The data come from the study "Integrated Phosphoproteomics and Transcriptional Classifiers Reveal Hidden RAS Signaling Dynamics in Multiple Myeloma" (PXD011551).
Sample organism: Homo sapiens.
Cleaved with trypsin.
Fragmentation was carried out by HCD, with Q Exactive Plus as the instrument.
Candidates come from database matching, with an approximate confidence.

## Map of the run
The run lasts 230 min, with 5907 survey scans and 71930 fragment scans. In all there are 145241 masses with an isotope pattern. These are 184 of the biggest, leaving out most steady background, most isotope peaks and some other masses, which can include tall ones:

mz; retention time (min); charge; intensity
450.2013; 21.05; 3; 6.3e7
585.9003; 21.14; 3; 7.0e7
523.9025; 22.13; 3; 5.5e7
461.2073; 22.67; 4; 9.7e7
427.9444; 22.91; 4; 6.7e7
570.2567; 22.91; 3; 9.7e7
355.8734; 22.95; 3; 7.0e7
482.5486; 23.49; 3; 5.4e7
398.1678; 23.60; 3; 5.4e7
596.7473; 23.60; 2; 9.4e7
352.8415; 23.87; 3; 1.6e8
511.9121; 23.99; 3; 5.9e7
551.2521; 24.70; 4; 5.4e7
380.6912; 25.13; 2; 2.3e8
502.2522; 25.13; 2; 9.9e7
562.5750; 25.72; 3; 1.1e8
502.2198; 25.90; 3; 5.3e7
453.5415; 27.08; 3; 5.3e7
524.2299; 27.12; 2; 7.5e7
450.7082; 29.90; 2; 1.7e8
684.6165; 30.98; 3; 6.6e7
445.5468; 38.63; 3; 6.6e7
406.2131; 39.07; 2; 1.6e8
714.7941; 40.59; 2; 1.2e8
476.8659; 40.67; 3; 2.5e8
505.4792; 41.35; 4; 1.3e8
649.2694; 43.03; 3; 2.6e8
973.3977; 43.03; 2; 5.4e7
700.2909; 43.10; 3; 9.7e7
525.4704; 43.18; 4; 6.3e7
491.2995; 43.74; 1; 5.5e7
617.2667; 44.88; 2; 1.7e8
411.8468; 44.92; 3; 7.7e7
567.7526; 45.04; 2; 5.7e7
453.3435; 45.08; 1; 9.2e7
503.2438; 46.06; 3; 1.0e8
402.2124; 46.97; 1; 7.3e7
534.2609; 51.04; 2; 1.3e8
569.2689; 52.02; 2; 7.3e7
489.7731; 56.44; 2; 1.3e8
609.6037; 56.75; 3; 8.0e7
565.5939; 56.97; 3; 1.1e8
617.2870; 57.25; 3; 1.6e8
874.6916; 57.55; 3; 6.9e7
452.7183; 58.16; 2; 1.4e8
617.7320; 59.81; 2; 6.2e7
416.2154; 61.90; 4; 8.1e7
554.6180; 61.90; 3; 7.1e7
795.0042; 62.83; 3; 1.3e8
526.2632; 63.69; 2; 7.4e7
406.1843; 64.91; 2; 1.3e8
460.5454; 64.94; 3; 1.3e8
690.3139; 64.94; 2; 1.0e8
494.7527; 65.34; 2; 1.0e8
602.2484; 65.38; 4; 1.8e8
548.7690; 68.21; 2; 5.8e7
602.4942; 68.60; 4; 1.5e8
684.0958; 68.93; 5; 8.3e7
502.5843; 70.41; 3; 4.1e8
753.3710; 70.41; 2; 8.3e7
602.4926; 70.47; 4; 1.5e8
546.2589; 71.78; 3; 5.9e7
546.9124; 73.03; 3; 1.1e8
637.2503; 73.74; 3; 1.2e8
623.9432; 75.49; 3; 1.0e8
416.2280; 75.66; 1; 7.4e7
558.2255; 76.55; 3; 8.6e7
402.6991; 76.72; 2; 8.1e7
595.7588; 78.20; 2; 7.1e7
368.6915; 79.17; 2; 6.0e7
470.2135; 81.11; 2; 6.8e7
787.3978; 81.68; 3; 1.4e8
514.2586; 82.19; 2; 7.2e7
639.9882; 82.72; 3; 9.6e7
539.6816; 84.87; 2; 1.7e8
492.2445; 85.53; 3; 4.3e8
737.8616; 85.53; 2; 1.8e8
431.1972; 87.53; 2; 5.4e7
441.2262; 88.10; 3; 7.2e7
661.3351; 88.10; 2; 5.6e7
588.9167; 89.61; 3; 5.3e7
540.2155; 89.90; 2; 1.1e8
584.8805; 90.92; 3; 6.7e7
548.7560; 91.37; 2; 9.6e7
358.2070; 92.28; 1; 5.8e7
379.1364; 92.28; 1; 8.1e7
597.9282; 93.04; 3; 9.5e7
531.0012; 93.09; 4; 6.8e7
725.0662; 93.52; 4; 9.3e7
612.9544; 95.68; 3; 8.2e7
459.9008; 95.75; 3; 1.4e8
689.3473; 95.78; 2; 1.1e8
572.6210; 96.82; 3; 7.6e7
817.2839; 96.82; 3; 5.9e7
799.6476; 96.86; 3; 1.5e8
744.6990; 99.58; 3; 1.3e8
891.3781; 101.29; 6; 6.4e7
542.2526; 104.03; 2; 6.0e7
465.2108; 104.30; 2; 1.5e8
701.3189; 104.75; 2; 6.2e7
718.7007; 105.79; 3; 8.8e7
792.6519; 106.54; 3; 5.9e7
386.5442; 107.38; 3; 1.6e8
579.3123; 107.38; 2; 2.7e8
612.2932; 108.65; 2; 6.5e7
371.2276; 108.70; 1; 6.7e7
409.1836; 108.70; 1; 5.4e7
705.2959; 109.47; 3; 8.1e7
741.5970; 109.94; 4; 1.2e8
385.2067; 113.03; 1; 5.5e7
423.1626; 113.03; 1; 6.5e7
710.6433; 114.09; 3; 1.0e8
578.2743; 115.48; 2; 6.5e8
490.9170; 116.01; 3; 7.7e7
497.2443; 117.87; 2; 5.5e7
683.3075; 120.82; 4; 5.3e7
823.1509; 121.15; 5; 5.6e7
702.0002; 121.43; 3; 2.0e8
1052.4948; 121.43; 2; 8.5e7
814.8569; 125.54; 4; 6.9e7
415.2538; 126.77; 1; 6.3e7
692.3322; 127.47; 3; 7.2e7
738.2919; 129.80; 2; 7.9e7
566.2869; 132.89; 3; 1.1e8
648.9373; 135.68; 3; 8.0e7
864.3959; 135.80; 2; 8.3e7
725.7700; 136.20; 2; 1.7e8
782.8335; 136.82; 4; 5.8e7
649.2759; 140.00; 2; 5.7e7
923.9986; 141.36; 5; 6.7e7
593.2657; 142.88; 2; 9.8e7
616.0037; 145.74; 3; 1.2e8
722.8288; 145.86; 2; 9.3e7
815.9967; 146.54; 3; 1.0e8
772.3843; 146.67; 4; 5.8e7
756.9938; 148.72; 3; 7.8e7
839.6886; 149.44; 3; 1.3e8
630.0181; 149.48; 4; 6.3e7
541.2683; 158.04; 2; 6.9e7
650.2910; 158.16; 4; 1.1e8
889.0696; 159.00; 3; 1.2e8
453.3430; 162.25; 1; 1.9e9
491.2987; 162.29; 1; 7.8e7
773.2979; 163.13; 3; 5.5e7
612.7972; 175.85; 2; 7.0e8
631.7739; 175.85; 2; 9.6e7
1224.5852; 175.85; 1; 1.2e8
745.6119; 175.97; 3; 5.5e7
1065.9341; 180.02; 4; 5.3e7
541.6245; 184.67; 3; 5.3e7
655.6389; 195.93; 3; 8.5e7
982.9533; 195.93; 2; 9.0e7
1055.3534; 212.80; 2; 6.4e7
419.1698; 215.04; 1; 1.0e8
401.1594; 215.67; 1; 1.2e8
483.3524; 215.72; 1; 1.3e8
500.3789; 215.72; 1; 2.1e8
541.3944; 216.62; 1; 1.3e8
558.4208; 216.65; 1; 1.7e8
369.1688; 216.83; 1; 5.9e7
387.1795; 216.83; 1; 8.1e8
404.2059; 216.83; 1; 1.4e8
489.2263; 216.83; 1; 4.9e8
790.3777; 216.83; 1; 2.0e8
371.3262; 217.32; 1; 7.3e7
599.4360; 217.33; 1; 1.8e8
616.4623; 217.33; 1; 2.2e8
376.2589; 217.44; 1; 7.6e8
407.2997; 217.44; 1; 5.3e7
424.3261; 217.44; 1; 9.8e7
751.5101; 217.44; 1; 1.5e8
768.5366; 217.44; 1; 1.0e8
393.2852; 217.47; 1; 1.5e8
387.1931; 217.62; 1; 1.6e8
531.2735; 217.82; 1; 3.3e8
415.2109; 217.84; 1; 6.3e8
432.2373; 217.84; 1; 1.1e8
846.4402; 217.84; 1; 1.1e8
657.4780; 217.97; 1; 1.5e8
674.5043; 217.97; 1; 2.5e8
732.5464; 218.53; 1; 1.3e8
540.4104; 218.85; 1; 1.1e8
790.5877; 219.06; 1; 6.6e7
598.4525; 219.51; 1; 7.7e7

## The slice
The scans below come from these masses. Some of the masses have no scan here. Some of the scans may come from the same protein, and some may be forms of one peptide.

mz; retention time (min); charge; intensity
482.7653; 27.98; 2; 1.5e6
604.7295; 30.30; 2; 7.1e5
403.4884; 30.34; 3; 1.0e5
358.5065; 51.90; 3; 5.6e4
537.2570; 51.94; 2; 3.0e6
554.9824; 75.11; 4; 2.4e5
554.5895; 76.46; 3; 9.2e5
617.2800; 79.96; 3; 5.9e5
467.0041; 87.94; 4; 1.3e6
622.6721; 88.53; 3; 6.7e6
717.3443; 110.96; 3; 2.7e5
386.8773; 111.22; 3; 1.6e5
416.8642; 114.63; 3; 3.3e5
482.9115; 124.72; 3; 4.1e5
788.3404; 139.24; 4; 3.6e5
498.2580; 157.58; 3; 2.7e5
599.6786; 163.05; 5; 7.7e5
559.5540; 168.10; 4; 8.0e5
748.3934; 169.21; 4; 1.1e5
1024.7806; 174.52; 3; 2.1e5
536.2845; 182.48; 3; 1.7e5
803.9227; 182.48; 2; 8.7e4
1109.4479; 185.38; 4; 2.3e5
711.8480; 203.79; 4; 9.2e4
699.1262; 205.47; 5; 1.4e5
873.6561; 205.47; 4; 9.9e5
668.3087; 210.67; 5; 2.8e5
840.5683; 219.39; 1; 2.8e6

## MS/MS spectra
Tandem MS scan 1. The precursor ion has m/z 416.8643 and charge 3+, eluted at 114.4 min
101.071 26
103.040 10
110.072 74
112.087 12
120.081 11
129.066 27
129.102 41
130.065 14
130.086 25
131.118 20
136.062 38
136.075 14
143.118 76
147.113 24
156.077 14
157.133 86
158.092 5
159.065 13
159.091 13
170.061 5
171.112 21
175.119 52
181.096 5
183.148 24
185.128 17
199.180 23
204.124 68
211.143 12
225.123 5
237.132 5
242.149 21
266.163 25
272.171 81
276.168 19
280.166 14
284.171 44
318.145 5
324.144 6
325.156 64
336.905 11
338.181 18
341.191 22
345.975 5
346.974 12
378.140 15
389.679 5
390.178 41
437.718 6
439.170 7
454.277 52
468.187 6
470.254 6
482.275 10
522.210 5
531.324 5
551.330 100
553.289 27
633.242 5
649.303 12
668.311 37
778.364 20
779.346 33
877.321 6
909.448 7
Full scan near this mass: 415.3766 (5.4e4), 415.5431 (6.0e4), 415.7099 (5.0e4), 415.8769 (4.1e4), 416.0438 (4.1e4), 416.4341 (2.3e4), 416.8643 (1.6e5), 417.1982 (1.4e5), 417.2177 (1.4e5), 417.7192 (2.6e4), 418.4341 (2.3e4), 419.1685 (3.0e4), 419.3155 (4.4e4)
Match: AGIIQDT[Phospho]WHK (99%)
Protein: Ribosome-binding protein 1 (RRBP1, Q9P2E9)
Annotated peaks:
  110.072 H immonium
  284.171 y2
  129.102 y1-H2O
  668.311 y5-H3PO4
  129.066 b2
  553.289 y4-H3PO4
  101.071 a2
  266.163 y2-H2O
  130.086 y1-NH3
  147.113 y1
  242.149 b3
  159.091 W immonium
  439.170 y6-NH3++
  909.448 y7-H3PO4
  877.321 y6-NH3
  470.254 y3

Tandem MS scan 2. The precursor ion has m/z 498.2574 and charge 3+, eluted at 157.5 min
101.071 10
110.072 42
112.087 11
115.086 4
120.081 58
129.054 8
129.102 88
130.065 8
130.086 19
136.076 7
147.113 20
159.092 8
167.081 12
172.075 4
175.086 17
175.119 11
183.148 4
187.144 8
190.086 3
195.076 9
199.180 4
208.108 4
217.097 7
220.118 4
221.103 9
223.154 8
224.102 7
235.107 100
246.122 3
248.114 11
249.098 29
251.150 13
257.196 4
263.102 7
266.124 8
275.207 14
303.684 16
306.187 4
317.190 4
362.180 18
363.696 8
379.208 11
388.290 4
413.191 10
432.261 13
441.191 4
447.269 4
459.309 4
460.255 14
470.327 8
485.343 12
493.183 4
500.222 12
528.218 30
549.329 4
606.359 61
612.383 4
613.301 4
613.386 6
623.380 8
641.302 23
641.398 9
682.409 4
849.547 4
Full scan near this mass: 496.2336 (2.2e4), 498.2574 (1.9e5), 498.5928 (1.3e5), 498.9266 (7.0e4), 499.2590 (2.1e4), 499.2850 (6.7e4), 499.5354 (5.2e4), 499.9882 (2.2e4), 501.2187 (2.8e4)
Match: DFQHLISS[Phospho]PLKK (55%); or DFQHLIS[Phospho]SPLKK (40%)
Protein: Transcription termination factor 1 (TTF1, Q15361)
Annotated peaks (top candidate):
  235.107 a2
  129.102 y1-H2O
  120.081 F immonium
  110.072 H immonium
  528.218 b4
  641.302 b5
  147.113 y1
  130.086 y1-NH3
  275.207 y2
  485.343 y4
  500.222 a4
  379.208 internal-QHL
  101.071 Q immonium
  413.191 internal-FQH
  641.398 y6-H3PO4
  263.102 b2
  257.196 y2-H2O
  388.290 y3

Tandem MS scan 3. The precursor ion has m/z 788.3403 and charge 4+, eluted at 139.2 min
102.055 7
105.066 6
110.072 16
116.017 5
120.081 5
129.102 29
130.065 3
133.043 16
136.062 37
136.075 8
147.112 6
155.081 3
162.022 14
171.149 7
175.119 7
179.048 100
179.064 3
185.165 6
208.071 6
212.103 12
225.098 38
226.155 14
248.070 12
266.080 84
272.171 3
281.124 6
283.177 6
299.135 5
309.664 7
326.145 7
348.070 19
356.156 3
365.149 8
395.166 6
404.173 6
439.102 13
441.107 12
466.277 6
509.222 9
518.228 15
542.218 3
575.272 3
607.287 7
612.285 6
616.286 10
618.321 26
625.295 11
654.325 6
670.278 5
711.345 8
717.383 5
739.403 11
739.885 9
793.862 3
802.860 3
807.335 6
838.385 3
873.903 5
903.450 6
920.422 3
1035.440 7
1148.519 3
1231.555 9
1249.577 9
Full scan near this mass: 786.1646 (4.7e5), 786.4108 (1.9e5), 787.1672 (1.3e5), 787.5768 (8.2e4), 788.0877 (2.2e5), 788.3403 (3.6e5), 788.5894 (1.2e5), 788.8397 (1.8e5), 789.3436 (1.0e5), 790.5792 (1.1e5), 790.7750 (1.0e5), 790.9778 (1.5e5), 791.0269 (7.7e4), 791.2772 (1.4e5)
Match: SHTSEGAHLDITPNSGAAGNS[Phospho]AGPKSMEVSC[Carbamidomethyl] picked at isotope +1 (70%); or SHTSEGAHLDITPNSGAAGNSAGPKS[Phospho]MEVSC[Carbamidomethyl] picked at isotope +1 (25%)
Protein: Protein NDRG1 (NDRG1, Q92597)
Annotated peaks (top candidate):
  179.048 y1
  266.080 y2
  225.098 b2
  133.043 C(cam) immonium
  110.072 H immonium
  518.228 b10++
  226.155 internal-PK
  248.070 y2-H2O
  212.103 internal-PN
  625.295 b12++
  616.286 b12-H2O++
  1249.577 b12
  509.222 b10-H2O++
  365.149 y3
  102.055 E immonium
  1035.440 b10
  326.145 b3
  283.177 internal-GPK
  395.166 b4-H2O
  281.124 internal-PNS-H2O
  404.173 b8++
  807.335 b8
  299.135 internal-PNS
  670.278 b7
  873.903 b18++
  542.218 b5
  356.156 internal-PNSG
  793.862 b16-H2O++
  155.081 internal-GP
  802.860 b16++
  838.385 b17++
  920.422 b9

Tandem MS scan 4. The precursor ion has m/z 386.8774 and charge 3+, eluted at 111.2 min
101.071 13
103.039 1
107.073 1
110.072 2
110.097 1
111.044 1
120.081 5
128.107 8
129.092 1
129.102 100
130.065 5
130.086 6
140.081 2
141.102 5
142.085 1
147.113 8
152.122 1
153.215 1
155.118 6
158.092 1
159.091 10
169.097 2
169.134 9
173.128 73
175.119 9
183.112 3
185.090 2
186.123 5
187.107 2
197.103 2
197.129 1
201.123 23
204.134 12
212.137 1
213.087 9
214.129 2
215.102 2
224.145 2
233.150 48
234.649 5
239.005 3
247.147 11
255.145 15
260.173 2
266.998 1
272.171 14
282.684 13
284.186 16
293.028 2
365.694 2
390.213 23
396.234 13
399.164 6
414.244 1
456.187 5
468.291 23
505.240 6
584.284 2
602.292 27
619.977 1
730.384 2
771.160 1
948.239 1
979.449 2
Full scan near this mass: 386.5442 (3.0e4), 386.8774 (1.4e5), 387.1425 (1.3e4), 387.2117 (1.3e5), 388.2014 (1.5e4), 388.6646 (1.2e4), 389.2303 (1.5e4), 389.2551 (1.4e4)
Match: TVDLKPDWGK (99%)
Protein: Stress-induced-phosphoprotein 1 (STIP1, P31948)
Annotated peaks:
  129.102 y1-H2O
  173.128 a2
  602.292 y5
  201.123 b2
  390.213 y3
  204.134 y2
  159.091 W immonium
  147.113 y1
  130.086 y1-NH3
  399.164 internal-PDW
  505.240 y4
  456.187 internal-PDWG
  186.123 y2-H2O
  183.112 b2-H2O
  584.284 y5-H2O
  730.384 y6
  365.694 y6++
  187.107 y2-NH3

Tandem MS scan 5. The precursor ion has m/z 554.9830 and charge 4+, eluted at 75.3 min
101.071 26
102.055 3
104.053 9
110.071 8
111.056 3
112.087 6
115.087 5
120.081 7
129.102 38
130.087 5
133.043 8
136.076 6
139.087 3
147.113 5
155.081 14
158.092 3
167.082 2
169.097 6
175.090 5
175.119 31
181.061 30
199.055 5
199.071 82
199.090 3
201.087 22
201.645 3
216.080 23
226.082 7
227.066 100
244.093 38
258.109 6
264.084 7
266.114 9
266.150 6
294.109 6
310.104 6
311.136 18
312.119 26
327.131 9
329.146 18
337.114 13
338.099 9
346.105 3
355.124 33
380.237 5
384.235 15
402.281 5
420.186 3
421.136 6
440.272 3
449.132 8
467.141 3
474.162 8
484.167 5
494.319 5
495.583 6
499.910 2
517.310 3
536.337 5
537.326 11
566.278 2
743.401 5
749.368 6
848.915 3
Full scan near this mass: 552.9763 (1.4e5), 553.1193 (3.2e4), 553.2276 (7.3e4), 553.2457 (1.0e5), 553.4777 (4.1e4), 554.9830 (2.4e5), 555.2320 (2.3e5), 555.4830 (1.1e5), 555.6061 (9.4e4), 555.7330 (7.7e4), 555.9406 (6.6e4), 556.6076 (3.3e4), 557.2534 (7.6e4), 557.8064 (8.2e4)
Match: C[Carbamidomethyl]MMAQYNRHDS[Phospho]PEDVKR (85%)
Protein: Stress-induced-phosphoprotein 1 (STIP1, P31948)
Annotated peaks:
  175.119 y1
  101.071 Q immonium
  104.053 M immonium
  110.071 H immonium
  133.043 a1
  264.084 a2
  749.368 y12-H3PO4++
  112.087 R-NH3 immonium
  136.076 Y immonium
  743.401 y6
  402.281 y3
  102.055 E immonium
  201.645 y3++
  517.310 y4
  158.092 y1-NH3
  848.915 y14-H3PO4++

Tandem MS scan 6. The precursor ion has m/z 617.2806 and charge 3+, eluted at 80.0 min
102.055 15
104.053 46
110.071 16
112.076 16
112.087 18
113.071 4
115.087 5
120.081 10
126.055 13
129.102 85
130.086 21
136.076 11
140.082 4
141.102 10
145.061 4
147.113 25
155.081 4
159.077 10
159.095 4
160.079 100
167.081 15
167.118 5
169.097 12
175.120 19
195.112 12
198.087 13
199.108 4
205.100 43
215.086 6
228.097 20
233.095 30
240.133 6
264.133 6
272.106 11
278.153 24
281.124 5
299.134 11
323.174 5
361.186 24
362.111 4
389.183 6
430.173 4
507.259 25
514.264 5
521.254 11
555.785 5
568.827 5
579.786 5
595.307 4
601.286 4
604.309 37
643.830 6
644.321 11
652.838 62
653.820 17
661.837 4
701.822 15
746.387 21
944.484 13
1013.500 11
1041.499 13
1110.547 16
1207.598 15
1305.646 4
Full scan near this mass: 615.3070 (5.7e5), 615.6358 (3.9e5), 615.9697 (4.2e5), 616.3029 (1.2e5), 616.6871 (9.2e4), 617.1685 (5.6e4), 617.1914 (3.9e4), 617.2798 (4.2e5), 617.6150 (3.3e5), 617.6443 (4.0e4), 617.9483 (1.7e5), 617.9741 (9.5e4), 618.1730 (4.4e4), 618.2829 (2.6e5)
Match: MTGSAPPPS[Phospho]PTPNKEMK (98%)
Protein: Zinc finger MYM-type protein 2 (ZMYM2, Q9UBW7)
Annotated peaks:
  129.102 y1-H2O
  652.838 y12-H3PO4++
  104.053 M immonium
  205.100 a2
  604.309 y11-H3PO4++
  233.095 b2
  507.259 y9-H3PO4++
  147.113 y1
  278.153 y2
  746.387 y6
  130.086 y1-NH3
  701.822 y12++
  102.055 E immonium
  944.484 y8
  195.112 internal-PP
  169.097 internal-AP
  1013.500 y9-H3PO4
  272.106 b3-H2O
  159.077 internal-TG
  141.102 internal-AP-CO
  389.183 y3-H2O
  215.086 b2-H2O
  555.785 y10-H3PO4++
  167.118 internal-PP-CO
  145.061 internal-GS
  362.111 internal-PPS[Phospho]
  430.173 b5-H2O
  199.108 internal-PT

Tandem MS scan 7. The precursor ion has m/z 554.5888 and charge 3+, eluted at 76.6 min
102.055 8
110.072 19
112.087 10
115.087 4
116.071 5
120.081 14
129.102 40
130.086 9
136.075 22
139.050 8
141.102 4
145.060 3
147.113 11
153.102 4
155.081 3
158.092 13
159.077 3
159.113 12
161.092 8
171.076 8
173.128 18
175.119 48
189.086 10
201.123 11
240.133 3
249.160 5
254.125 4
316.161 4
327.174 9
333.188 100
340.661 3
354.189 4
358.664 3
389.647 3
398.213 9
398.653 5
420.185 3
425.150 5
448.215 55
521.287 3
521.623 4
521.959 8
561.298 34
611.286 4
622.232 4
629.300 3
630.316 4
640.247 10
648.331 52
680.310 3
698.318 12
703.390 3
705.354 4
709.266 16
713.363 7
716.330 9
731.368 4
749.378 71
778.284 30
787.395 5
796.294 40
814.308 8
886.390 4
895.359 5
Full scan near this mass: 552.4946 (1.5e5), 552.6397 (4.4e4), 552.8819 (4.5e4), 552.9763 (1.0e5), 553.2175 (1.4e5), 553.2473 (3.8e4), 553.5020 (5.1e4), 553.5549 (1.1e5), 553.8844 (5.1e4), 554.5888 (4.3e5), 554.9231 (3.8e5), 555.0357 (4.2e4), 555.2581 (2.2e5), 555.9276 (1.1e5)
Match: SRT[Phospho]ASGSSVTSLDGTR (55%); or S[Phospho]RTASGSSVTSLDGTR (35%); or SRTAS[Phospho]GSSVTSLDGTR (10%)
Protein: Protein NDRG1 (NDRG1, Q92597)
Annotated peaks (top candidate):
  333.188 y3
  749.378 y7
  448.215 y4
  648.331 y6
  175.119 y1
  796.294 b8-H2O
  561.298 y5
  173.128 internal-VT-CO
  709.266 b7-H2O
  158.092 y1-NH3
  201.123 internal-VT
  189.086 internal-TS
  112.087 R-NH3 immonium
  640.247 b6
  398.213 b4-H3PO4
  716.330 b8-H3PO4
  327.174 b3-H3PO4
  814.308 b8
  161.092 internal-TS-CO
  171.076 internal-TS-H2O
  425.150 b3
  895.359 b9-H2O
  398.653 b8-H2O++
  316.161 y3-NH3
  731.368 y7-H2O
  630.316 y6-H2O
  622.232 b6-H2O
  145.060 internal-SG
  159.077 internal-AS
  629.300 b7-H3PO4

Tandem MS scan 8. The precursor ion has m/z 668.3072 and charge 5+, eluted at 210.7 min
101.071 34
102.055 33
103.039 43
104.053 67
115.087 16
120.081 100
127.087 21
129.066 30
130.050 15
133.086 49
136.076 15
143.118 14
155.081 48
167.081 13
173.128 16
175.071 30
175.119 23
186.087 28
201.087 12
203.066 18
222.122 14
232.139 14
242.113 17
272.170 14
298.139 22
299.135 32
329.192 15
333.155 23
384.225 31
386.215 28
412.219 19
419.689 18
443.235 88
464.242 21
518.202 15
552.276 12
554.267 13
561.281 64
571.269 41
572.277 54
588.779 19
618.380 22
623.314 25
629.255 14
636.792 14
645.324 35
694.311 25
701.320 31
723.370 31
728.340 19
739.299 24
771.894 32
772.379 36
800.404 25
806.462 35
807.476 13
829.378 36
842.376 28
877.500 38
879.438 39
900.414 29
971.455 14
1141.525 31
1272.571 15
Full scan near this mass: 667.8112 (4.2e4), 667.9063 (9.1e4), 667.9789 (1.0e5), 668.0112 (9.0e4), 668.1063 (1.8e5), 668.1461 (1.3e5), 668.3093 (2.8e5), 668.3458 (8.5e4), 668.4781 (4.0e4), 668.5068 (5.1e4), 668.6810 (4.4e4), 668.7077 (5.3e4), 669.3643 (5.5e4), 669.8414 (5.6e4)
Match: DSLGDFIEHYAQLGPSS[Phospho]PEQLAAGAEEGGGPR picked at isotope +2 (55%); or DSLGDFIEHYAQLGPS[Phospho]SPEQLAAGAEEGGGPR picked at isotope +2 (20%); or DS[Phospho]LGDFIEHYAQLGPSSPEQLAAGAEEGGGPR picked at isotope +2 (10%); or DSLGDFIEHY[Phospho]AQLGPSSPEQLAAGAEEGGGPR picked at isotope +2 (5%)
Protein: Transcriptional regulator protein Pur-beta (PURB, Q96QR8)
Annotated peaks (top candidate):
  120.081 F immonium
  443.235 y5
  572.277 y6
  829.378 y9
  101.071 Q immonium
  102.055 E immonium
  384.225 internal-QLAA
  701.320 y7
  175.071 a2
  900.414 y10
  386.215 y4
  175.119 y1
  298.139 b3-H2O
  203.066 b2
  242.113 internal-GPS
  329.192 y3
  136.076 Y immonium
  222.122 y5++
  272.170 y2
  971.455 y11
  554.267 y6-H2O

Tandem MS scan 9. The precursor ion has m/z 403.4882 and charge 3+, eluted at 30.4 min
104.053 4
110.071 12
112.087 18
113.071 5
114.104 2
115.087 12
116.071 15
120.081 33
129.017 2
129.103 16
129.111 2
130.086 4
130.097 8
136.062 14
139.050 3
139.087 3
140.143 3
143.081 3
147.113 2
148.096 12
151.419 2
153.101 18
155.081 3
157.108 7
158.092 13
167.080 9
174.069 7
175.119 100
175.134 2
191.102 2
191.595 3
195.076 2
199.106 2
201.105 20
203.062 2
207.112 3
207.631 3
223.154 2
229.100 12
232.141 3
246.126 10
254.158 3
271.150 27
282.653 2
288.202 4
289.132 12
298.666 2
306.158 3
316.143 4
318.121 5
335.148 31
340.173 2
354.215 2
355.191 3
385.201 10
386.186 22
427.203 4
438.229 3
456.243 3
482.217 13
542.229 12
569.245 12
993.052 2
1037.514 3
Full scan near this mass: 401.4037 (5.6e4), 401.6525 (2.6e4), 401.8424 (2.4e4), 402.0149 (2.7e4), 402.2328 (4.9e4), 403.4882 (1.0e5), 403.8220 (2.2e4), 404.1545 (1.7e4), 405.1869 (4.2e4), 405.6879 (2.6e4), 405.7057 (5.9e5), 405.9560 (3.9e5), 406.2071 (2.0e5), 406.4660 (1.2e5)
Match: RNS[Phospho]SDSFC[Carbamidomethyl]R (70%); or RNSS[Phospho]DSFC[Carbamidomethyl]R (25%)
Protein: Tetratricopeptide repeat protein 14 (TTC14, Q96N46)
Annotated peaks (top candidate):
  175.119 y1
  120.081 F immonium
  335.148 y2
  271.150 b2
  112.087 R-NH3 immonium
  158.092 y1-NH3
  482.217 y3
  569.245 y4
  542.229 b5-H3PO4
  157.108 y1-H2O
  318.121 y2-NH3
  427.203 b4-H3PO4
  340.173 b3-H3PO4
  129.111 a1

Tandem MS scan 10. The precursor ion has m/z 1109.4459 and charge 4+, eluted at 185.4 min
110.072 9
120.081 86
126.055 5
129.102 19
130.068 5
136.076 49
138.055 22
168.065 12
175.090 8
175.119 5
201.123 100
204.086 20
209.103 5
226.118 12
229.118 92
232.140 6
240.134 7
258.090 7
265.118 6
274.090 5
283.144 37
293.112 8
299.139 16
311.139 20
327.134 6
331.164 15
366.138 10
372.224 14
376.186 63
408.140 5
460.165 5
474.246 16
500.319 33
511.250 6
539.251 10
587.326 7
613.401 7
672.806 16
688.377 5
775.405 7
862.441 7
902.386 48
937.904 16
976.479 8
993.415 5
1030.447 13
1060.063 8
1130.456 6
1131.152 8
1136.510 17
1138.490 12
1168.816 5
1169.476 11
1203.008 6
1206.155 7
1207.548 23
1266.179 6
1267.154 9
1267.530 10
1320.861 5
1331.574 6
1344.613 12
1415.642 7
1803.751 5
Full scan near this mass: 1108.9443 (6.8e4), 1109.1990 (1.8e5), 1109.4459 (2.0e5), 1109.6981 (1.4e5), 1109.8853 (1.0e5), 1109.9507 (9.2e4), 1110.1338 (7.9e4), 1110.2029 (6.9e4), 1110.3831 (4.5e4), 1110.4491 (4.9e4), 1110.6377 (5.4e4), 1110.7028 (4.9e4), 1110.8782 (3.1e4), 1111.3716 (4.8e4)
Match: DIFYY[Phospho]EDDSEGEDIEKESEGQAPC[Carbamidomethyl]MAHAC[Carbamidomethyl]NSSTLGGQGR picked at isotope +2 (55%); or DIFYYEDDS[Phospho]EGEDIEKESEGQAPC[Carbamidomethyl]MAHAC[Carbamidomethyl]NSSTLGGQGR picked at isotope +2 (40%)
Protein: Transcription termination factor 1 (TTF1, Q15361)
Annotated peaks (top candidate):
  201.123 a2
  229.118 b2
  120.081 F immonium
  376.186 b3
  136.076 Y immonium
  902.386 y17++
  283.144 internal-FY-CO
  1207.548 y12
  311.139 internal-FY
  1136.510 y11
  672.806 y13++
  937.904 y18++
  474.246 y5
  1030.447 y20++
  1138.490 y22++
  1344.613 y13
  539.251 b4
  110.072 H immonium
  976.479 y10
  587.326 y6
  862.441 y9
  775.405 y8
  258.090 internal-PC[Carbamidomethyl]
  1415.642 y14
  1331.574 y25++
  232.140 y2
  1203.008 y23++
  175.119 y1
  993.415 y19-NH3++
  688.377 y7
  209.103 internal-AH
  460.165 internal-APC[Carbamidomethyl]M

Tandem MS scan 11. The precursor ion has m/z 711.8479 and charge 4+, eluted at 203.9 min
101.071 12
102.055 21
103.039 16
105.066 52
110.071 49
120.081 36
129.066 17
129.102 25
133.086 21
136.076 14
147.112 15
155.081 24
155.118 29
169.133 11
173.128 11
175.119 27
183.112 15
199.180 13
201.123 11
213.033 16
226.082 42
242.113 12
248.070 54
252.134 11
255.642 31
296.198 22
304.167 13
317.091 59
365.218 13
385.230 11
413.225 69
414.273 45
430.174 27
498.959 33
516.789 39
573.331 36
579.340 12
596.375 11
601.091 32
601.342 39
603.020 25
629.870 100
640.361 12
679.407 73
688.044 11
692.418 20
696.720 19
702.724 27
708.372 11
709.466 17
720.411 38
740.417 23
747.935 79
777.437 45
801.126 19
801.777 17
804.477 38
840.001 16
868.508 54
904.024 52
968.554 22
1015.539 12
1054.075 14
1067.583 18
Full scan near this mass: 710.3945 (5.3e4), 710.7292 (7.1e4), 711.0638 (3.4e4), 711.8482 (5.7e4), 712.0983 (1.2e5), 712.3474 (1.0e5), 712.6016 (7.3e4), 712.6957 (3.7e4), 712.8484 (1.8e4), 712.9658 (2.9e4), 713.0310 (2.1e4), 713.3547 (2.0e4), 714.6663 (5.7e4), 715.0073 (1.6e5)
Match: SC[Carbamidomethyl]S[Phospho]LLS[Phospho]TEAGALHVLLPARGPGPPQR (75%); or SC[Carbamidomethyl]S[Phospho]LLST[Phospho]EAGALHVLLPARGPGPPQR (15%); or SC[Carbamidomethyl]SLLS[Phospho]T[Phospho]EAGALHVLLPARGPGPPQR (5%)
Protein: Tyrosine-protein kinase JAK3 (JAK3, P52333)
Annotated peaks (top candidate):
  629.870 y12++
  747.935 y14++
  679.407 y13++
  317.091 b3-H3PO4
  248.070 b2
  868.508 y17++
  904.024 y18++
  110.071 H immonium
  516.789 y10++
  804.477 y15++
  573.331 y11++
  498.959 y14+++
  175.119 y1
  430.174 b4-H3PO4
  603.020 y18+++
  155.081 internal-GP
  968.554 y19++
  102.055 E immonium
  129.066 internal-AG
  840.001 y16++
  101.071 Q immonium
  579.340 y17+++
  1015.539 y10-NH3
  708.372 y7
  252.134 internal-PGP

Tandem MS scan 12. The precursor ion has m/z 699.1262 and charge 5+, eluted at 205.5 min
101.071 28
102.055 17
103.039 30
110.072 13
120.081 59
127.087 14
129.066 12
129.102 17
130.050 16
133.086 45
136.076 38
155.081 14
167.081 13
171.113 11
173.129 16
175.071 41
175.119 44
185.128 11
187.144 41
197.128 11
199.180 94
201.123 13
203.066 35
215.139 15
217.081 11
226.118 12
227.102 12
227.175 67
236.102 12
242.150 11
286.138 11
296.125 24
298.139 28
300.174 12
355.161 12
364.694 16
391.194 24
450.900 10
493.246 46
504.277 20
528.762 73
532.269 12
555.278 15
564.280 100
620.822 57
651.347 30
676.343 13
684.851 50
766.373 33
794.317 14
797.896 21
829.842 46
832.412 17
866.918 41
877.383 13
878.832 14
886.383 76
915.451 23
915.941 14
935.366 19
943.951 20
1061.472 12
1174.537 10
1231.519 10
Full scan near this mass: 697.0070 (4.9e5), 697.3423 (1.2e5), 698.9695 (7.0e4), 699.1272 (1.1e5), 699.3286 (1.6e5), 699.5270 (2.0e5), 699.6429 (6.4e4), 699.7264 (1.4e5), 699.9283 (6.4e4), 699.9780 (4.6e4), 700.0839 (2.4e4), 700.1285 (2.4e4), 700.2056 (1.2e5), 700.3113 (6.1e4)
Match: DSLGDFIEHYAQLGPSS[Phospho]PEQLAAGAEEGGGPRR (85%)
Protein: Transcriptional regulator protein Pur-beta (PURB, Q96QR8)
Annotated peaks:
  564.280 y12++
  528.762 y11++
  120.081 F immonium
  620.822 y13++
  684.851 y14++
  493.246 y10++
  175.119 y1
  175.071 a2
  136.076 Y immonium
  203.066 b2
  101.071 Q immonium
  298.139 b3-H2O
  797.896 y16++
  102.055 E immonium
  832.412 y17-H3PO4++
  173.129 internal-SL-CO
  364.694 y7++
  555.278 y12-H2O++
  155.081 internal-GP
  127.087 internal-GP-CO
  877.383 b8
  676.343 y14-NH3++
  201.123 internal-SL
  110.072 H immonium
  532.269 y16+++
  227.102 internal-PE
  300.174 y6++
  129.066 internal-AG
  355.161 b4-H2O
  171.113 internal-LG
  185.128 internal-LA
  242.150 internal-QL
  286.138 internal-LGD

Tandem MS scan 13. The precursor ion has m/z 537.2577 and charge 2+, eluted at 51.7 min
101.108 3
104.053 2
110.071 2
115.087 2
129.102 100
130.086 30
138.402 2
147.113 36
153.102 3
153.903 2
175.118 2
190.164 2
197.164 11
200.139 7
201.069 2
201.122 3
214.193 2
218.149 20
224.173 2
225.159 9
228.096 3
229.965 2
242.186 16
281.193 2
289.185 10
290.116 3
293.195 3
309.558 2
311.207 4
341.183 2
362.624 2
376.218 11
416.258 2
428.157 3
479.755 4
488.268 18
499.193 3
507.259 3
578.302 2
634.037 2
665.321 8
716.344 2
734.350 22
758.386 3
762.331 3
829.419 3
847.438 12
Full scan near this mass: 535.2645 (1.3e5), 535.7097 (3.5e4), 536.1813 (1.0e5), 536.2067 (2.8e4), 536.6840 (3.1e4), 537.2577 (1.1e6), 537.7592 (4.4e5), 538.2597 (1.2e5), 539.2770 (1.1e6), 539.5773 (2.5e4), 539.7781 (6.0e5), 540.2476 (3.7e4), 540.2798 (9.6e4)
Match: KLS[Phospho]SAMSAAK (98%)
Protein: Malate dehydrogenase, cytoplasmic (MDH1, P40925)
Annotated peaks:
  129.102 y1-H2O
  147.113 y1
  130.086 y1-NH3
  734.350 y8-H3PO4
  218.149 y2
  488.268 precursor-H3PO4++
  242.186 b2
  847.438 y9-H3PO4
  376.218 y4
  289.185 y3
  225.159 b2-NH3
  665.321 y7
  200.139 y2-H2O
  311.207 b3-H3PO4
  101.108 a1
  758.386 b8-H3PO4
  829.419 b9-H3PO4
  290.116 internal-SAM
  201.122 y2-NH3
  507.259 y5
  104.053 M immonium
  224.173 b2-H2O
  578.302 y6
  214.193 a2

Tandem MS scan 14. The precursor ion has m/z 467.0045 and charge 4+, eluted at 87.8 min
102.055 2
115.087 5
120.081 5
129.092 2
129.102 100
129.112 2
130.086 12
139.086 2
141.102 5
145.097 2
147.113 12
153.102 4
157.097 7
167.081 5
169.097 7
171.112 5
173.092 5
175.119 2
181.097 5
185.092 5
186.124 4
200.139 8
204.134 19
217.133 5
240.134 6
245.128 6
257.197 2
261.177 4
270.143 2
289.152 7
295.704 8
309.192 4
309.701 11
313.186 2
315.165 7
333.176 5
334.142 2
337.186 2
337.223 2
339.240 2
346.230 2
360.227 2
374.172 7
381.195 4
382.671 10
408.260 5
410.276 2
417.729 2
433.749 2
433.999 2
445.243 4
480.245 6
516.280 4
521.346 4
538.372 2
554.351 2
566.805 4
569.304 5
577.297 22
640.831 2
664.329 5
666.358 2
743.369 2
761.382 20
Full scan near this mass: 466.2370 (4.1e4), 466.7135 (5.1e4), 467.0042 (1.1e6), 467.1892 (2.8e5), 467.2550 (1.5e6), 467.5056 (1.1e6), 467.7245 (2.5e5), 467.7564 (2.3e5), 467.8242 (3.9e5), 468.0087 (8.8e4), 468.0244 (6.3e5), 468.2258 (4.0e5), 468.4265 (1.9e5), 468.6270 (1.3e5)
Match: KKVLS[Phospho]PTAAKPSPFEGK (98%)
Protein: Serine/threonine-protein phosphatase 1 regulatory subunit 10 (PPP1R10, Q96QC0)
Annotated peaks:
  129.102 b2++
  577.297 y5
  761.382 y7
  204.134 y2
  147.113 y1
  130.086 y1-NH3
  200.139 internal-AK
  374.172 internal-PFE
  315.165 y3-H2O
  157.097 internal-PS-CO
  289.152 y5++
  245.128 internal-PF
  480.245 y4
  664.329 y6
  217.133 internal-PF-CO
  333.176 y3
  173.092 internal-TA
  120.081 F immonium
  167.081 internal-PS-H2O
  185.092 internal-PS
  566.805 y11++
  445.243 y8++
  381.195 y7++
  186.124 y2-H2O
  516.280 y10++
  102.055 E immonium
  257.197 b2
  743.369 y7-H2O
  417.729 b7++
  538.372 b5-H3PO4
  334.142 internal-FEG
  145.097 internal-TA-CO
  339.240 b3-NH3
  313.186 internal-KPS
  270.143 internal-PTA

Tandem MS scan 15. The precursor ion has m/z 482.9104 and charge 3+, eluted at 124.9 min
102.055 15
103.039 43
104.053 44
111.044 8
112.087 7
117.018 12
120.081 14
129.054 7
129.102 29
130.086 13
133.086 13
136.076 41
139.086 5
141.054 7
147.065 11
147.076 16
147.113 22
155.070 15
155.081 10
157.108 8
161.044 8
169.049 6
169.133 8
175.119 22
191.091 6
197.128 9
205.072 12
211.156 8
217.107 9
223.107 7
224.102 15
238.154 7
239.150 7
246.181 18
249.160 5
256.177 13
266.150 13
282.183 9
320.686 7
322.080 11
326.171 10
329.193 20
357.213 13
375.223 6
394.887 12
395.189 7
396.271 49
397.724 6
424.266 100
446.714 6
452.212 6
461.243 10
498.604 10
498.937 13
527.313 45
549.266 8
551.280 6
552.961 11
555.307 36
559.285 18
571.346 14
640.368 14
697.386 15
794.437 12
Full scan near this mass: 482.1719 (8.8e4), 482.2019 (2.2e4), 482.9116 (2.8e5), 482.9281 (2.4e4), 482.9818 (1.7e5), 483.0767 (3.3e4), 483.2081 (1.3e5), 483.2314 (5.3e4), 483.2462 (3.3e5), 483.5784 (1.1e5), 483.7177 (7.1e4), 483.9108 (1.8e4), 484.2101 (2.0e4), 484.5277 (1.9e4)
Match: RVPAMPGS[Phospho]PVEVK (99%)
Protein: Protein CBFA2T2 (CBFA2T2, O43439)
Annotated peaks:
  424.266 b4
  396.271 a4
  527.313 a5
  104.053 M immonium
  555.307 b5
  129.102 y1-H2O
  147.113 y1
  246.181 y2
  102.055 E immonium
  697.386 y7-H3PO4
  571.346 y5
  120.081 b2-NH3++
  640.368 y6-H3PO4
  130.086 y1-NH3
  357.213 y3-H2O
  256.177 b2
  794.437 y8-H3PO4
  322.080 internal-PGS[Phospho]
  326.171 internal-PVE
  112.087 R-NH3 immonium
  239.150 b2-NH3
  320.686 y6-H3PO4++
  375.223 y3
  397.724 y8-H3PO4++
  446.714 y8++

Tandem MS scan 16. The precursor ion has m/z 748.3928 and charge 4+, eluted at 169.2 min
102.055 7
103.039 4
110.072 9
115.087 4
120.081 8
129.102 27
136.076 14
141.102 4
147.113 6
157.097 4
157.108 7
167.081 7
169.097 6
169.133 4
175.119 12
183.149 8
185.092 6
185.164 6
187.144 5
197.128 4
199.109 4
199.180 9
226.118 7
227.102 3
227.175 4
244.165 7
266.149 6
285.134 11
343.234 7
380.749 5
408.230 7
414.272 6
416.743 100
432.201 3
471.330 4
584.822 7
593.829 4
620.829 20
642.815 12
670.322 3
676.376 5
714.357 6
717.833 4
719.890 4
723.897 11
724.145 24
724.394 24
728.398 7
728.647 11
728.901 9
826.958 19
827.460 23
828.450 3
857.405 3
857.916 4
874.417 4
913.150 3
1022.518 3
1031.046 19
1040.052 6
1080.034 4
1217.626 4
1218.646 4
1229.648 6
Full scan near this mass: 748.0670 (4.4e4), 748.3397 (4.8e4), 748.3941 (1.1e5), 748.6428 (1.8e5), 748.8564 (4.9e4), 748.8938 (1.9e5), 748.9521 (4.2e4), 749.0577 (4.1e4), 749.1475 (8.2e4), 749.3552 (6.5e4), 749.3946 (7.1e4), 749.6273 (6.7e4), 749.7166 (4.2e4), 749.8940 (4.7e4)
Match: RPLPRPDPQGGS[Phospho]PGLRPPISPFSETVR (60%)
Protein: Chromobox protein homolog 6 (CBX6, O95503), if the peptide is right
Annotated peaks:
  416.743 b7++
  724.145 precursor-H3PO4++++ 13C
  724.394 precursor-H3PO4++++ 13C2
  827.460 y15++ 13C
  620.829 b12-H3PO4++
  1031.046 y20-H3PO4++
  826.958 y15++
  175.119 y1
  723.897 precursor-H3PO4++++
  120.081 F immonium
  102.055 E immonium
  408.230 b7-NH3++
  157.108 y1-H2O
  1229.648 y11
  676.376 internal-PLPRPD
  1080.034 y20++

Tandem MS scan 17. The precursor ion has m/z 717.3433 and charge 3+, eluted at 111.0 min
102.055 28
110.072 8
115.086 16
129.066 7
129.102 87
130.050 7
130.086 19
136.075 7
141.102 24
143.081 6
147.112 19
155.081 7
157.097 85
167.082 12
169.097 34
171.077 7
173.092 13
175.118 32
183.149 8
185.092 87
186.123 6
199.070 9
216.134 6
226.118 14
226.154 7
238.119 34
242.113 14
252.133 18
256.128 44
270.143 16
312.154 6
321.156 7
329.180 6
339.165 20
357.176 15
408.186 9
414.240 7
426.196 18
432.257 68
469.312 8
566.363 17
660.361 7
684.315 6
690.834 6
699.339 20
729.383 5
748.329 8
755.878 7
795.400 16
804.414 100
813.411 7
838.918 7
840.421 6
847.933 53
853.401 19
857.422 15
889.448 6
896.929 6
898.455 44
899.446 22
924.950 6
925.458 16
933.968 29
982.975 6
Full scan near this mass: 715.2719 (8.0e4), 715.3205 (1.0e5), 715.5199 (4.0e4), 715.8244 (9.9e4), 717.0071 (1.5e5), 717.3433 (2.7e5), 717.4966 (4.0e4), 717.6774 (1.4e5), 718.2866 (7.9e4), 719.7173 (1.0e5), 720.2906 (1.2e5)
Match: SPATSPISSNSHRS[Phospho]LDGLSR picked at isotope +1 (50%); or SPATSPIS[Phospho]SNSHRSLDGLSR picked at isotope +1 (25%); or SPATSPISS[Phospho]NSHRSLDGLSR picked at isotope +1 (10%); or SPATSPISSNS[Phospho]HRSLDGLSR picked at isotope +1 (10%)
Protein: Dual E2 ubiquitin-conjugating enzyme/E3 ubiquitin-protein ligase BIRC6 (BIRC6, Q9NR09)
Annotated peaks (top candidate):
  804.414 y15-H3PO4++
  185.092 b2
  157.097 a2
  432.257 y4
  847.933 y16-H3PO4++
  256.128 b3
  898.455 y17-H3PO4++
  238.119 b3-H2O
  169.097 internal-PA
  175.118 y1
  933.968 y18-H3PO4++
  141.102 internal-PA-CO
  699.339 y13-H3PO4++
  339.165 b4-H2O
  853.401 y15++
  426.196 b5-H2O
  252.133 internal-PAT-H2O
  270.143 internal-PAT
  357.176 b4
  173.092 internal-AT
  167.082 b2-H2O
  748.329 y13++
  110.072 H immonium
  755.878 y14-H3PO4++
  414.240 y4-H2O
  660.361 y6
  155.081 internal-AT-H2O
  896.929 y16++
  329.180 a4
  982.975 y18++
  729.383 y7-H3PO4

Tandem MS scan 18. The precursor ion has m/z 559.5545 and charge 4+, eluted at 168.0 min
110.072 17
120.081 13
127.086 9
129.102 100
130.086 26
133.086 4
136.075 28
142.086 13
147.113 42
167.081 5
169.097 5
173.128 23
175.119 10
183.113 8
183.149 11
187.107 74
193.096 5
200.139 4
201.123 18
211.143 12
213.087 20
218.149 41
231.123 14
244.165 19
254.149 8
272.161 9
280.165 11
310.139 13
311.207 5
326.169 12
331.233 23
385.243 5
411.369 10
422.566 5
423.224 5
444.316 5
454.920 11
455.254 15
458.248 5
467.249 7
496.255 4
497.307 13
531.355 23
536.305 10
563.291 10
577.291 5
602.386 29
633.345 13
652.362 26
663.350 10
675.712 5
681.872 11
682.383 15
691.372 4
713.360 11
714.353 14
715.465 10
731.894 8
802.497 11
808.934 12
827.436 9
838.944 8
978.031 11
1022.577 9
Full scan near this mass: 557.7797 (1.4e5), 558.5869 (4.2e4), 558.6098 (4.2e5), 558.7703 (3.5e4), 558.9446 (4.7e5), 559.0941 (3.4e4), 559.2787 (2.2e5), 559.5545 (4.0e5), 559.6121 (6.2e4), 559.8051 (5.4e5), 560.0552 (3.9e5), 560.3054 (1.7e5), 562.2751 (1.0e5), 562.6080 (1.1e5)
Match: LPS[Phospho]LKHQSNKGYSLASLLAK (70%); or LPSLKHQS[Phospho]NKGYSLASLLAK (25%)
Protein: Dual E2 ubiquitin-conjugating enzyme/E3 ubiquitin-protein ligase BIRC6 (BIRC6, Q9NR09)
Annotated peaks (top candidate):
  129.102 y1-H2O
  147.113 y1
  218.149 y2
  602.386 y6
  136.075 Y immonium
  130.086 y1-NH3
  531.355 y5
  331.233 y3
  201.123 y2-NH3
  110.072 H immonium
  211.143 b2
  808.934 y15++
  802.497 y8
  280.165 b3-H3PO4
  183.149 a2
  715.465 y7
  1022.577 y10
  272.161 internal-SLA
  731.894 y14-NH3++
  254.149 internal-SLA-H2O
  444.316 y4
  385.243 internal-LASL
  200.139 y2-H2O

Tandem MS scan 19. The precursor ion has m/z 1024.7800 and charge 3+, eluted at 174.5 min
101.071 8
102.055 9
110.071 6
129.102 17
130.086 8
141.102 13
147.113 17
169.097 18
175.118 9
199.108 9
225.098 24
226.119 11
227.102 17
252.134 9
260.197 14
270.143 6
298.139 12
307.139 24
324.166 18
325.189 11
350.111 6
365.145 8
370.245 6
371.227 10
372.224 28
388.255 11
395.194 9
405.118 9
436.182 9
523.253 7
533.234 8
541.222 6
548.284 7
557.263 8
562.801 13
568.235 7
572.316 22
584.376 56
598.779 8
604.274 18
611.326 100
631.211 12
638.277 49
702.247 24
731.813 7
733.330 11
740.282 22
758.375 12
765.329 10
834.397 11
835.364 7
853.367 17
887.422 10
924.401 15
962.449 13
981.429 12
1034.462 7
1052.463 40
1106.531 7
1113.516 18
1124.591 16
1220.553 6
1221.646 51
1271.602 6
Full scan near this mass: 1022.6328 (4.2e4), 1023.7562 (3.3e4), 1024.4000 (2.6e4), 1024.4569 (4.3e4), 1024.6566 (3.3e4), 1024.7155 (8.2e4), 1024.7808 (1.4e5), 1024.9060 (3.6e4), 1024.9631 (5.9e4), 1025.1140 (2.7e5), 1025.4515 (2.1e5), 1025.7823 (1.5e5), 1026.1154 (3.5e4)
Match: SHVEDGDIAGAPAS[Phospho]S[Phospho]PEAPPAEQDPVQLK (99%)
Protein: Ribosome-binding protein 1 (RRBP1, Q9P2E9)
Annotated peaks:
  611.326 y11++
  584.376 y5
  1221.646 y11
  638.277 internal-PPAEQD
  1052.463 b11
  225.098 b2
  740.282 b7
  169.097 internal-AP
  324.166 b3
  147.113 y1
  227.102 internal-PE
  853.367 b8
  129.102 y1-H2O
  1124.591 y10
  924.401 b9
  260.197 y2
  562.801 y10++
  141.102 internal-AP-CO
  981.429 b10
  298.139 internal-PEA
  325.189 internal-PVQ
  226.119 internal-GAP
  388.255 y3
  371.227 y3-NH3
  102.055 E immonium
  199.108 internal-PE-CO
  395.194 internal-PEAP
  101.071 Q immonium
  130.086 y1-NH3
  835.364 b8-H2O
  523.253 internal-PPAEQ
  1034.462 b11-H2O
  568.235 b5
  1220.553 b13
  110.071 H immonium
  370.245 y3-H2O
  541.222 internal-PAEQD

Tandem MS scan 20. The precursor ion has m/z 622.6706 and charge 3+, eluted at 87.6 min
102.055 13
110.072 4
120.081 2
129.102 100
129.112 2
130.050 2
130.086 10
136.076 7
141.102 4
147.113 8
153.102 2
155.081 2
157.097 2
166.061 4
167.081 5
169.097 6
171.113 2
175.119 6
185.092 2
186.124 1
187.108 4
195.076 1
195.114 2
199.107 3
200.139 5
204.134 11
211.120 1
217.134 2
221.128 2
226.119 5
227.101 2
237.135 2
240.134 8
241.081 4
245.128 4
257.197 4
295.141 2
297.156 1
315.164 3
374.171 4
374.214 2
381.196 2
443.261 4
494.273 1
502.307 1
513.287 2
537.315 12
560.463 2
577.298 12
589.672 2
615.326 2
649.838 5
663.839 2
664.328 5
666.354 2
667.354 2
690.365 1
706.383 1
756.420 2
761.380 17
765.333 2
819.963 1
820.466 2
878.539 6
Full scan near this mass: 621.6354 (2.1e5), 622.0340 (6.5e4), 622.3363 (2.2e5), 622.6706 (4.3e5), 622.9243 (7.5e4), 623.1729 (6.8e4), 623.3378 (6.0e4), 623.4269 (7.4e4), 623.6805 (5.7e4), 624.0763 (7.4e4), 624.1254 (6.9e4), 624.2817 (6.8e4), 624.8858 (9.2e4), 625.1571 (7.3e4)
Match: KKVLS[Phospho]PTAAKPSPFEGK picked at isotope +1 (98%)
Protein: Serine/threonine-protein phosphatase 1 regulatory subunit 10 (PPP1R10, Q96QC0)
Annotated peaks:
  129.102 b2++
  761.380 y7
  102.055 E immonium
  577.298 y5
  204.134 y2
  130.086 y1-NH3
  147.113 y1
  878.539 b9-H3PO4
  200.139 internal-AK
  649.838 y13-H3PO4++
  664.328 y6
  167.081 internal-PS-H2O
  374.171 internal-PFE
  257.197 b2
  245.128 internal-PF
  187.108 y2-NH3
  199.107 internal-PT
  315.164 y3-H2O
  157.097 internal-PS-CO
  120.081 F immonium
  217.134 internal-PF-CO
  820.466 y16-H3PO4++ 13C
  171.113 internal-PT-CO
  185.092 internal-PS
  589.672 precursor-H3PO4+++
  381.196 y7++
  615.326 y12++
  706.383 y14-H3PO4++
  186.124 y2-H2O
  819.963 y16-H3PO4++

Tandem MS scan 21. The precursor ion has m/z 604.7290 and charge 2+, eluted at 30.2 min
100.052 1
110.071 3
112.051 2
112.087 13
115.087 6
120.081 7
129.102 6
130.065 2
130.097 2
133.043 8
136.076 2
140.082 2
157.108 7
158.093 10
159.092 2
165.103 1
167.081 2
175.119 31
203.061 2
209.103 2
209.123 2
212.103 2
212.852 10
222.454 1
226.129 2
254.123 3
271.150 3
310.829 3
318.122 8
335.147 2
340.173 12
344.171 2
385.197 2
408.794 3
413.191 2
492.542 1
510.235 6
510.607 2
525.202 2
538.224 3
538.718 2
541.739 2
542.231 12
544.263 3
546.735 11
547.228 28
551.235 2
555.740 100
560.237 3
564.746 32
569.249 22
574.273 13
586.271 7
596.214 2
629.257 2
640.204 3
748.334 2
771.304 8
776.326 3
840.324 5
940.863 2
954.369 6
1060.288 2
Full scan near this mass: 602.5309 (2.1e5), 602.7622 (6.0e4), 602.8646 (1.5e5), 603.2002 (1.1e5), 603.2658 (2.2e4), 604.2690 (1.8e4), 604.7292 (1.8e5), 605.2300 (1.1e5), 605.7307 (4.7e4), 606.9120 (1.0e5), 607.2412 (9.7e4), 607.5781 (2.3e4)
Match: RNS[Phospho]SDSFC[Carbamidomethyl]R (99%)
Protein: Tetratricopeptide repeat protein 14 (TTC14, Q96N46)
Annotated peaks:
  555.740 precursor-H3PO4++
  175.119 y1
  569.249 y4
  112.087 R-NH3 immonium
  542.231 b5-H3PO4
  340.173 b3-H3PO4
  158.093 y1-NH3
  318.122 y2-NH3
  133.043 C(cam) immonium
  771.304 y6
  157.108 y1-H2O
  120.081 F immonium
  954.369 y8-H3PO4
  840.324 y7-H3PO4
  254.123 b2-NH3
  271.150 b2
  640.204 b5
  776.326 b7-H3PO4
  629.257 b6-H3PO4
  335.147 y2
  596.214 precursor-NH3++
  551.235 y4-H2O

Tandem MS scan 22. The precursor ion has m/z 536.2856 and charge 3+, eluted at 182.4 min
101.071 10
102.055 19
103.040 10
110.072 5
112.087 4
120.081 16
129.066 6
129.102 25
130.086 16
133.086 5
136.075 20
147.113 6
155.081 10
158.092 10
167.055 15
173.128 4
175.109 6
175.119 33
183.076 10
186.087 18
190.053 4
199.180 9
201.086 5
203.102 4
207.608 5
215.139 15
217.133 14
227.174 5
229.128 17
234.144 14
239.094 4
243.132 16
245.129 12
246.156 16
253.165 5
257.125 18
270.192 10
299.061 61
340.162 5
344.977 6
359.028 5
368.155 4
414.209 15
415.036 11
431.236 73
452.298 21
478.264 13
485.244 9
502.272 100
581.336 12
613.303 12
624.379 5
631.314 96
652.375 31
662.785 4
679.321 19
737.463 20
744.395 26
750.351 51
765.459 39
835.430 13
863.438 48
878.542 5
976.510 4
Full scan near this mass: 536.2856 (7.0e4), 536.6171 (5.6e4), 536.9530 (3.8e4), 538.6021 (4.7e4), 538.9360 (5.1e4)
Match: IRS[Phospho]IEALLEAGQAR (90%)
Protein: Ribosome-binding protein 1 (RRBP1, Q9P2E9)
Annotated peaks:
  502.272 y5
  631.314 y6
  431.236 y4
  750.351 b6
  863.438 b7
  765.459 b7-H3PO4
  175.119 y1
  652.375 b6-H3PO4
  744.395 y7
  452.298 b4-H3PO4
  102.055 E immonium
  679.321 b5
  257.125 internal-AGQ
  186.087 internal-GQ
  229.128 y2-NH3
  243.132 internal-IE
  246.156 y2
  215.139 internal-IE-CO
  414.209 y4-NH3
  581.336 b5-H3PO4
  613.303 y6-H2O
  183.076 internal-EA-H2O
  270.192 b2
  158.092 y1-NH3
  101.071 Q immonium
  199.180 internal-LL-CO
  485.244 y5-NH3
  129.066 internal-AG
  201.086 internal-EA
  878.542 b8-H3PO4
  207.608 y4-NH3++
  340.162 b5++
  253.165 b2-NH3
  227.174 internal-LL
  112.087 R-NH3 immonium

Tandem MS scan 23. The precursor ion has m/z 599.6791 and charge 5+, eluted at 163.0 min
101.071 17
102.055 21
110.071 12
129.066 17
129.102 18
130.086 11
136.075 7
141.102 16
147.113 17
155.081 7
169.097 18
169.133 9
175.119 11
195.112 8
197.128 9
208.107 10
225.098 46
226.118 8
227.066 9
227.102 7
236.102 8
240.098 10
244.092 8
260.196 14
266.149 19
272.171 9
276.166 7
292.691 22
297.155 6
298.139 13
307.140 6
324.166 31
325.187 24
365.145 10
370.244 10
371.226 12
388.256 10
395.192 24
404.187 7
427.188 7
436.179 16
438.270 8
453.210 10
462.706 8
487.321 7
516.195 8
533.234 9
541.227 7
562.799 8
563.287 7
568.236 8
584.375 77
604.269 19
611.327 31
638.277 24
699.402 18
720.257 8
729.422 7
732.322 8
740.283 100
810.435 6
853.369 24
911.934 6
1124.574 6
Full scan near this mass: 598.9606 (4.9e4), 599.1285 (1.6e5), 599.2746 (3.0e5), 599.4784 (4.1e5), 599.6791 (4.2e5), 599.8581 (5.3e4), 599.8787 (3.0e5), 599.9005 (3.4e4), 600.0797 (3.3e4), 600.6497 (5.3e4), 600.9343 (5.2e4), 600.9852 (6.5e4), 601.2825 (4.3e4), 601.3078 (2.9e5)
Match: SHVEDGDIAGAPASS[Phospho]PEAPPAEQDPVQLK picked at isotope +2 (75%); or SHVEDGDIAGAPAS[Phospho]SPEAPPAEQDPVQLK picked at isotope +2 (20%)
Protein: Ribosome-binding protein 1 (RRBP1, Q9P2E9)
Annotated peaks (top candidate):
  740.283 b7
  584.375 y5
  225.098 b2
  324.166 b3
  611.327 y11++
  325.187 internal-PVQ
  638.277 internal-PPAEQD
  853.369 b8
  395.192 internal-PEAP
  292.691 y5++
  102.055 E immonium
  266.149 internal-APP
  169.097 internal-AP
  129.102 y1-H2O
  699.402 y6
  129.066 internal-AG
  101.071 Q immonium
  147.113 y1
  141.102 internal-AP-CO
  260.196 y2
  298.139 internal-PEA
  110.071 H immonium
  371.226 y3-NH3
  130.086 y1-NH3
  388.256 y3
  370.244 y3-H2O
  453.210 b4
  169.133 internal-PV-CO
  197.128 internal-PV
  568.236 b5
  244.092 internal-QD
  226.118 internal-GAP
  462.706 b9++
  195.112 internal-PP
  438.270 internal-PVQL
  562.799 y10++
  227.102 internal-PE
  541.227 internal-PAEQD
  427.188 b8++
  487.321 y4
  810.435 y7-NH3
  297.155 internal-AGAP

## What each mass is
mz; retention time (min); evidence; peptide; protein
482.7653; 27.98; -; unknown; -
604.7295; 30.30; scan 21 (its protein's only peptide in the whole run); RNS[Phospho]SDSFC[Carbamidomethyl]R; TTC14 (rests on one peptide)
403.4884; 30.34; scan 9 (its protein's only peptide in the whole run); RNS[Phospho]SDSFC[Carbamidomethyl]R (site uncertain); TTC14 (rests on one peptide)
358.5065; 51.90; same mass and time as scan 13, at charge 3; KLS[Phospho]SAMSAAK; MDH1
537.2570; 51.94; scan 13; KLS[Phospho]SAMSAAK; MDH1
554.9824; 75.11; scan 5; C[Carbamidomethyl]MMAQYNRHDS[Phospho]PEDVKR; STIP1
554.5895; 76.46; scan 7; SRT[Phospho]ASGSSVTSLDGTR (site uncertain); NDRG1
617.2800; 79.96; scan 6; MTGSAPPPS[Phospho]PTPNKEMK; ZMYM2
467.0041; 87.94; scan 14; KKVLS[Phospho]PTAAKPSPFEGK; PPP1R10
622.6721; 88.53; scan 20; KKVLS[Phospho]PTAAKPSPFEGK picked at isotope +1; PPP1R10
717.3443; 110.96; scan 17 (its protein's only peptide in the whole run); SPATSPISSNSHRS[Phospho]LDGLSR picked at isotope +1 (site uncertain); BIRC6 (rests on one peptide)
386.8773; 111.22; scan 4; TVDLKPDWGK; STIP1
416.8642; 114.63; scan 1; AGIIQDT[Phospho]WHK; RRBP1
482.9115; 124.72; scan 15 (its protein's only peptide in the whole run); RVPAMPGS[Phospho]PVEVK; CBFA2T2 (rests on one peptide)
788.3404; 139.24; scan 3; SHTSEGAHLDITPNSGAAGNS[Phospho]AGPKSMEVSC[Carbamidomethyl] picked at isotope +1 (site uncertain); NDRG1
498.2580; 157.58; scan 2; DFQHLISS[Phospho]PLKK (site uncertain); TTF1
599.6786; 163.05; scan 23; SHVEDGDIAGAPASS[Phospho]PEAPPAEQDPVQLK picked at isotope +2 (site uncertain); RRBP1
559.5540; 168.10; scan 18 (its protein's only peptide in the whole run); LPS[Phospho]LKHQSNKGYSLASLLAK (site uncertain); BIRC6 (rests on one peptide)
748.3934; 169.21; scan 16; RPLPRPDPQGGS[Phospho]PGLRPPISPFSETVR (uncertain); CBX6, if the peptide is right
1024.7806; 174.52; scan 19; SHVEDGDIAGAPAS[Phospho]S[Phospho]PEAPPAEQDPVQLK; RRBP1
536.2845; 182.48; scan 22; IRS[Phospho]IEALLEAGQAR; RRBP1
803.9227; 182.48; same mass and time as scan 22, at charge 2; IRS[Phospho]IEALLEAGQAR; RRBP1
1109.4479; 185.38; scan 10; DIFYY[Phospho]EDDSEGEDIEKESEGQAPC[Carbamidomethyl]MAHAC[Carbamidomethyl]NSSTLGGQGR picked at isotope +2 (site uncertain); TTF1
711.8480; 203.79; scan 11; SC[Carbamidomethyl]S[Phospho]LLS[Phospho]TEAGALHVLLPARGPGPPQR (site uncertain); JAK3
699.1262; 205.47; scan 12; DSLGDFIEHYAQLGPSS[Phospho]PEQLAAGAEEGGGPRR; PURB
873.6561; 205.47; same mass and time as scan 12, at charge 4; DSLGDFIEHYAQLGPSS[Phospho]PEQLAAGAEEGGGPRR; PURB
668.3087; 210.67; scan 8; DSLGDFIEHYAQLGPSS[Phospho]PEQLAAGAEEGGGPR picked at isotope +2 (site uncertain); PURB
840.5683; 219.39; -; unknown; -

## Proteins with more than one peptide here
- Scans 1, 19, 22 and 23: 3 peptides of Ribosome-binding protein 1 (RRBP1, Q9P2E9). These scans cover residues 678-687, 957-970 and 1263-1291 of its 1410 residues.
- Scans 2 and 10: 2 peptides of Transcription termination factor 1 (TTF1, Q15361). These scans cover residues 58-69 and 864-902 of its 905 residues.
- Scans 3 and 7: 2 peptides of Protein NDRG1 (NDRG1, Q92597). These scans cover residues 326-341 and 364-394 of its 394 residues.
- Scans 4 and 5: 2 peptides of Stress-induced-phosphoprotein 1 (STIP1, P31948). These scans cover residues 64-73 and 471-487 of its 543 residues.
- Scans 8 and 12: 2 peptides of Transcriptional regulator protein Pur-beta (PURB, Q96QR8). These scans cover residues 85-117 of its 312 residues.
- Scans 17 and 18: 2 peptides of Dual E2 ubiquitin-conjugating enzyme/E3 ubiquitin-protein ligase BIRC6 (BIRC6, Q9NR09). These scans cover residues 577-596 and 1246-1265 of its 4857 residues.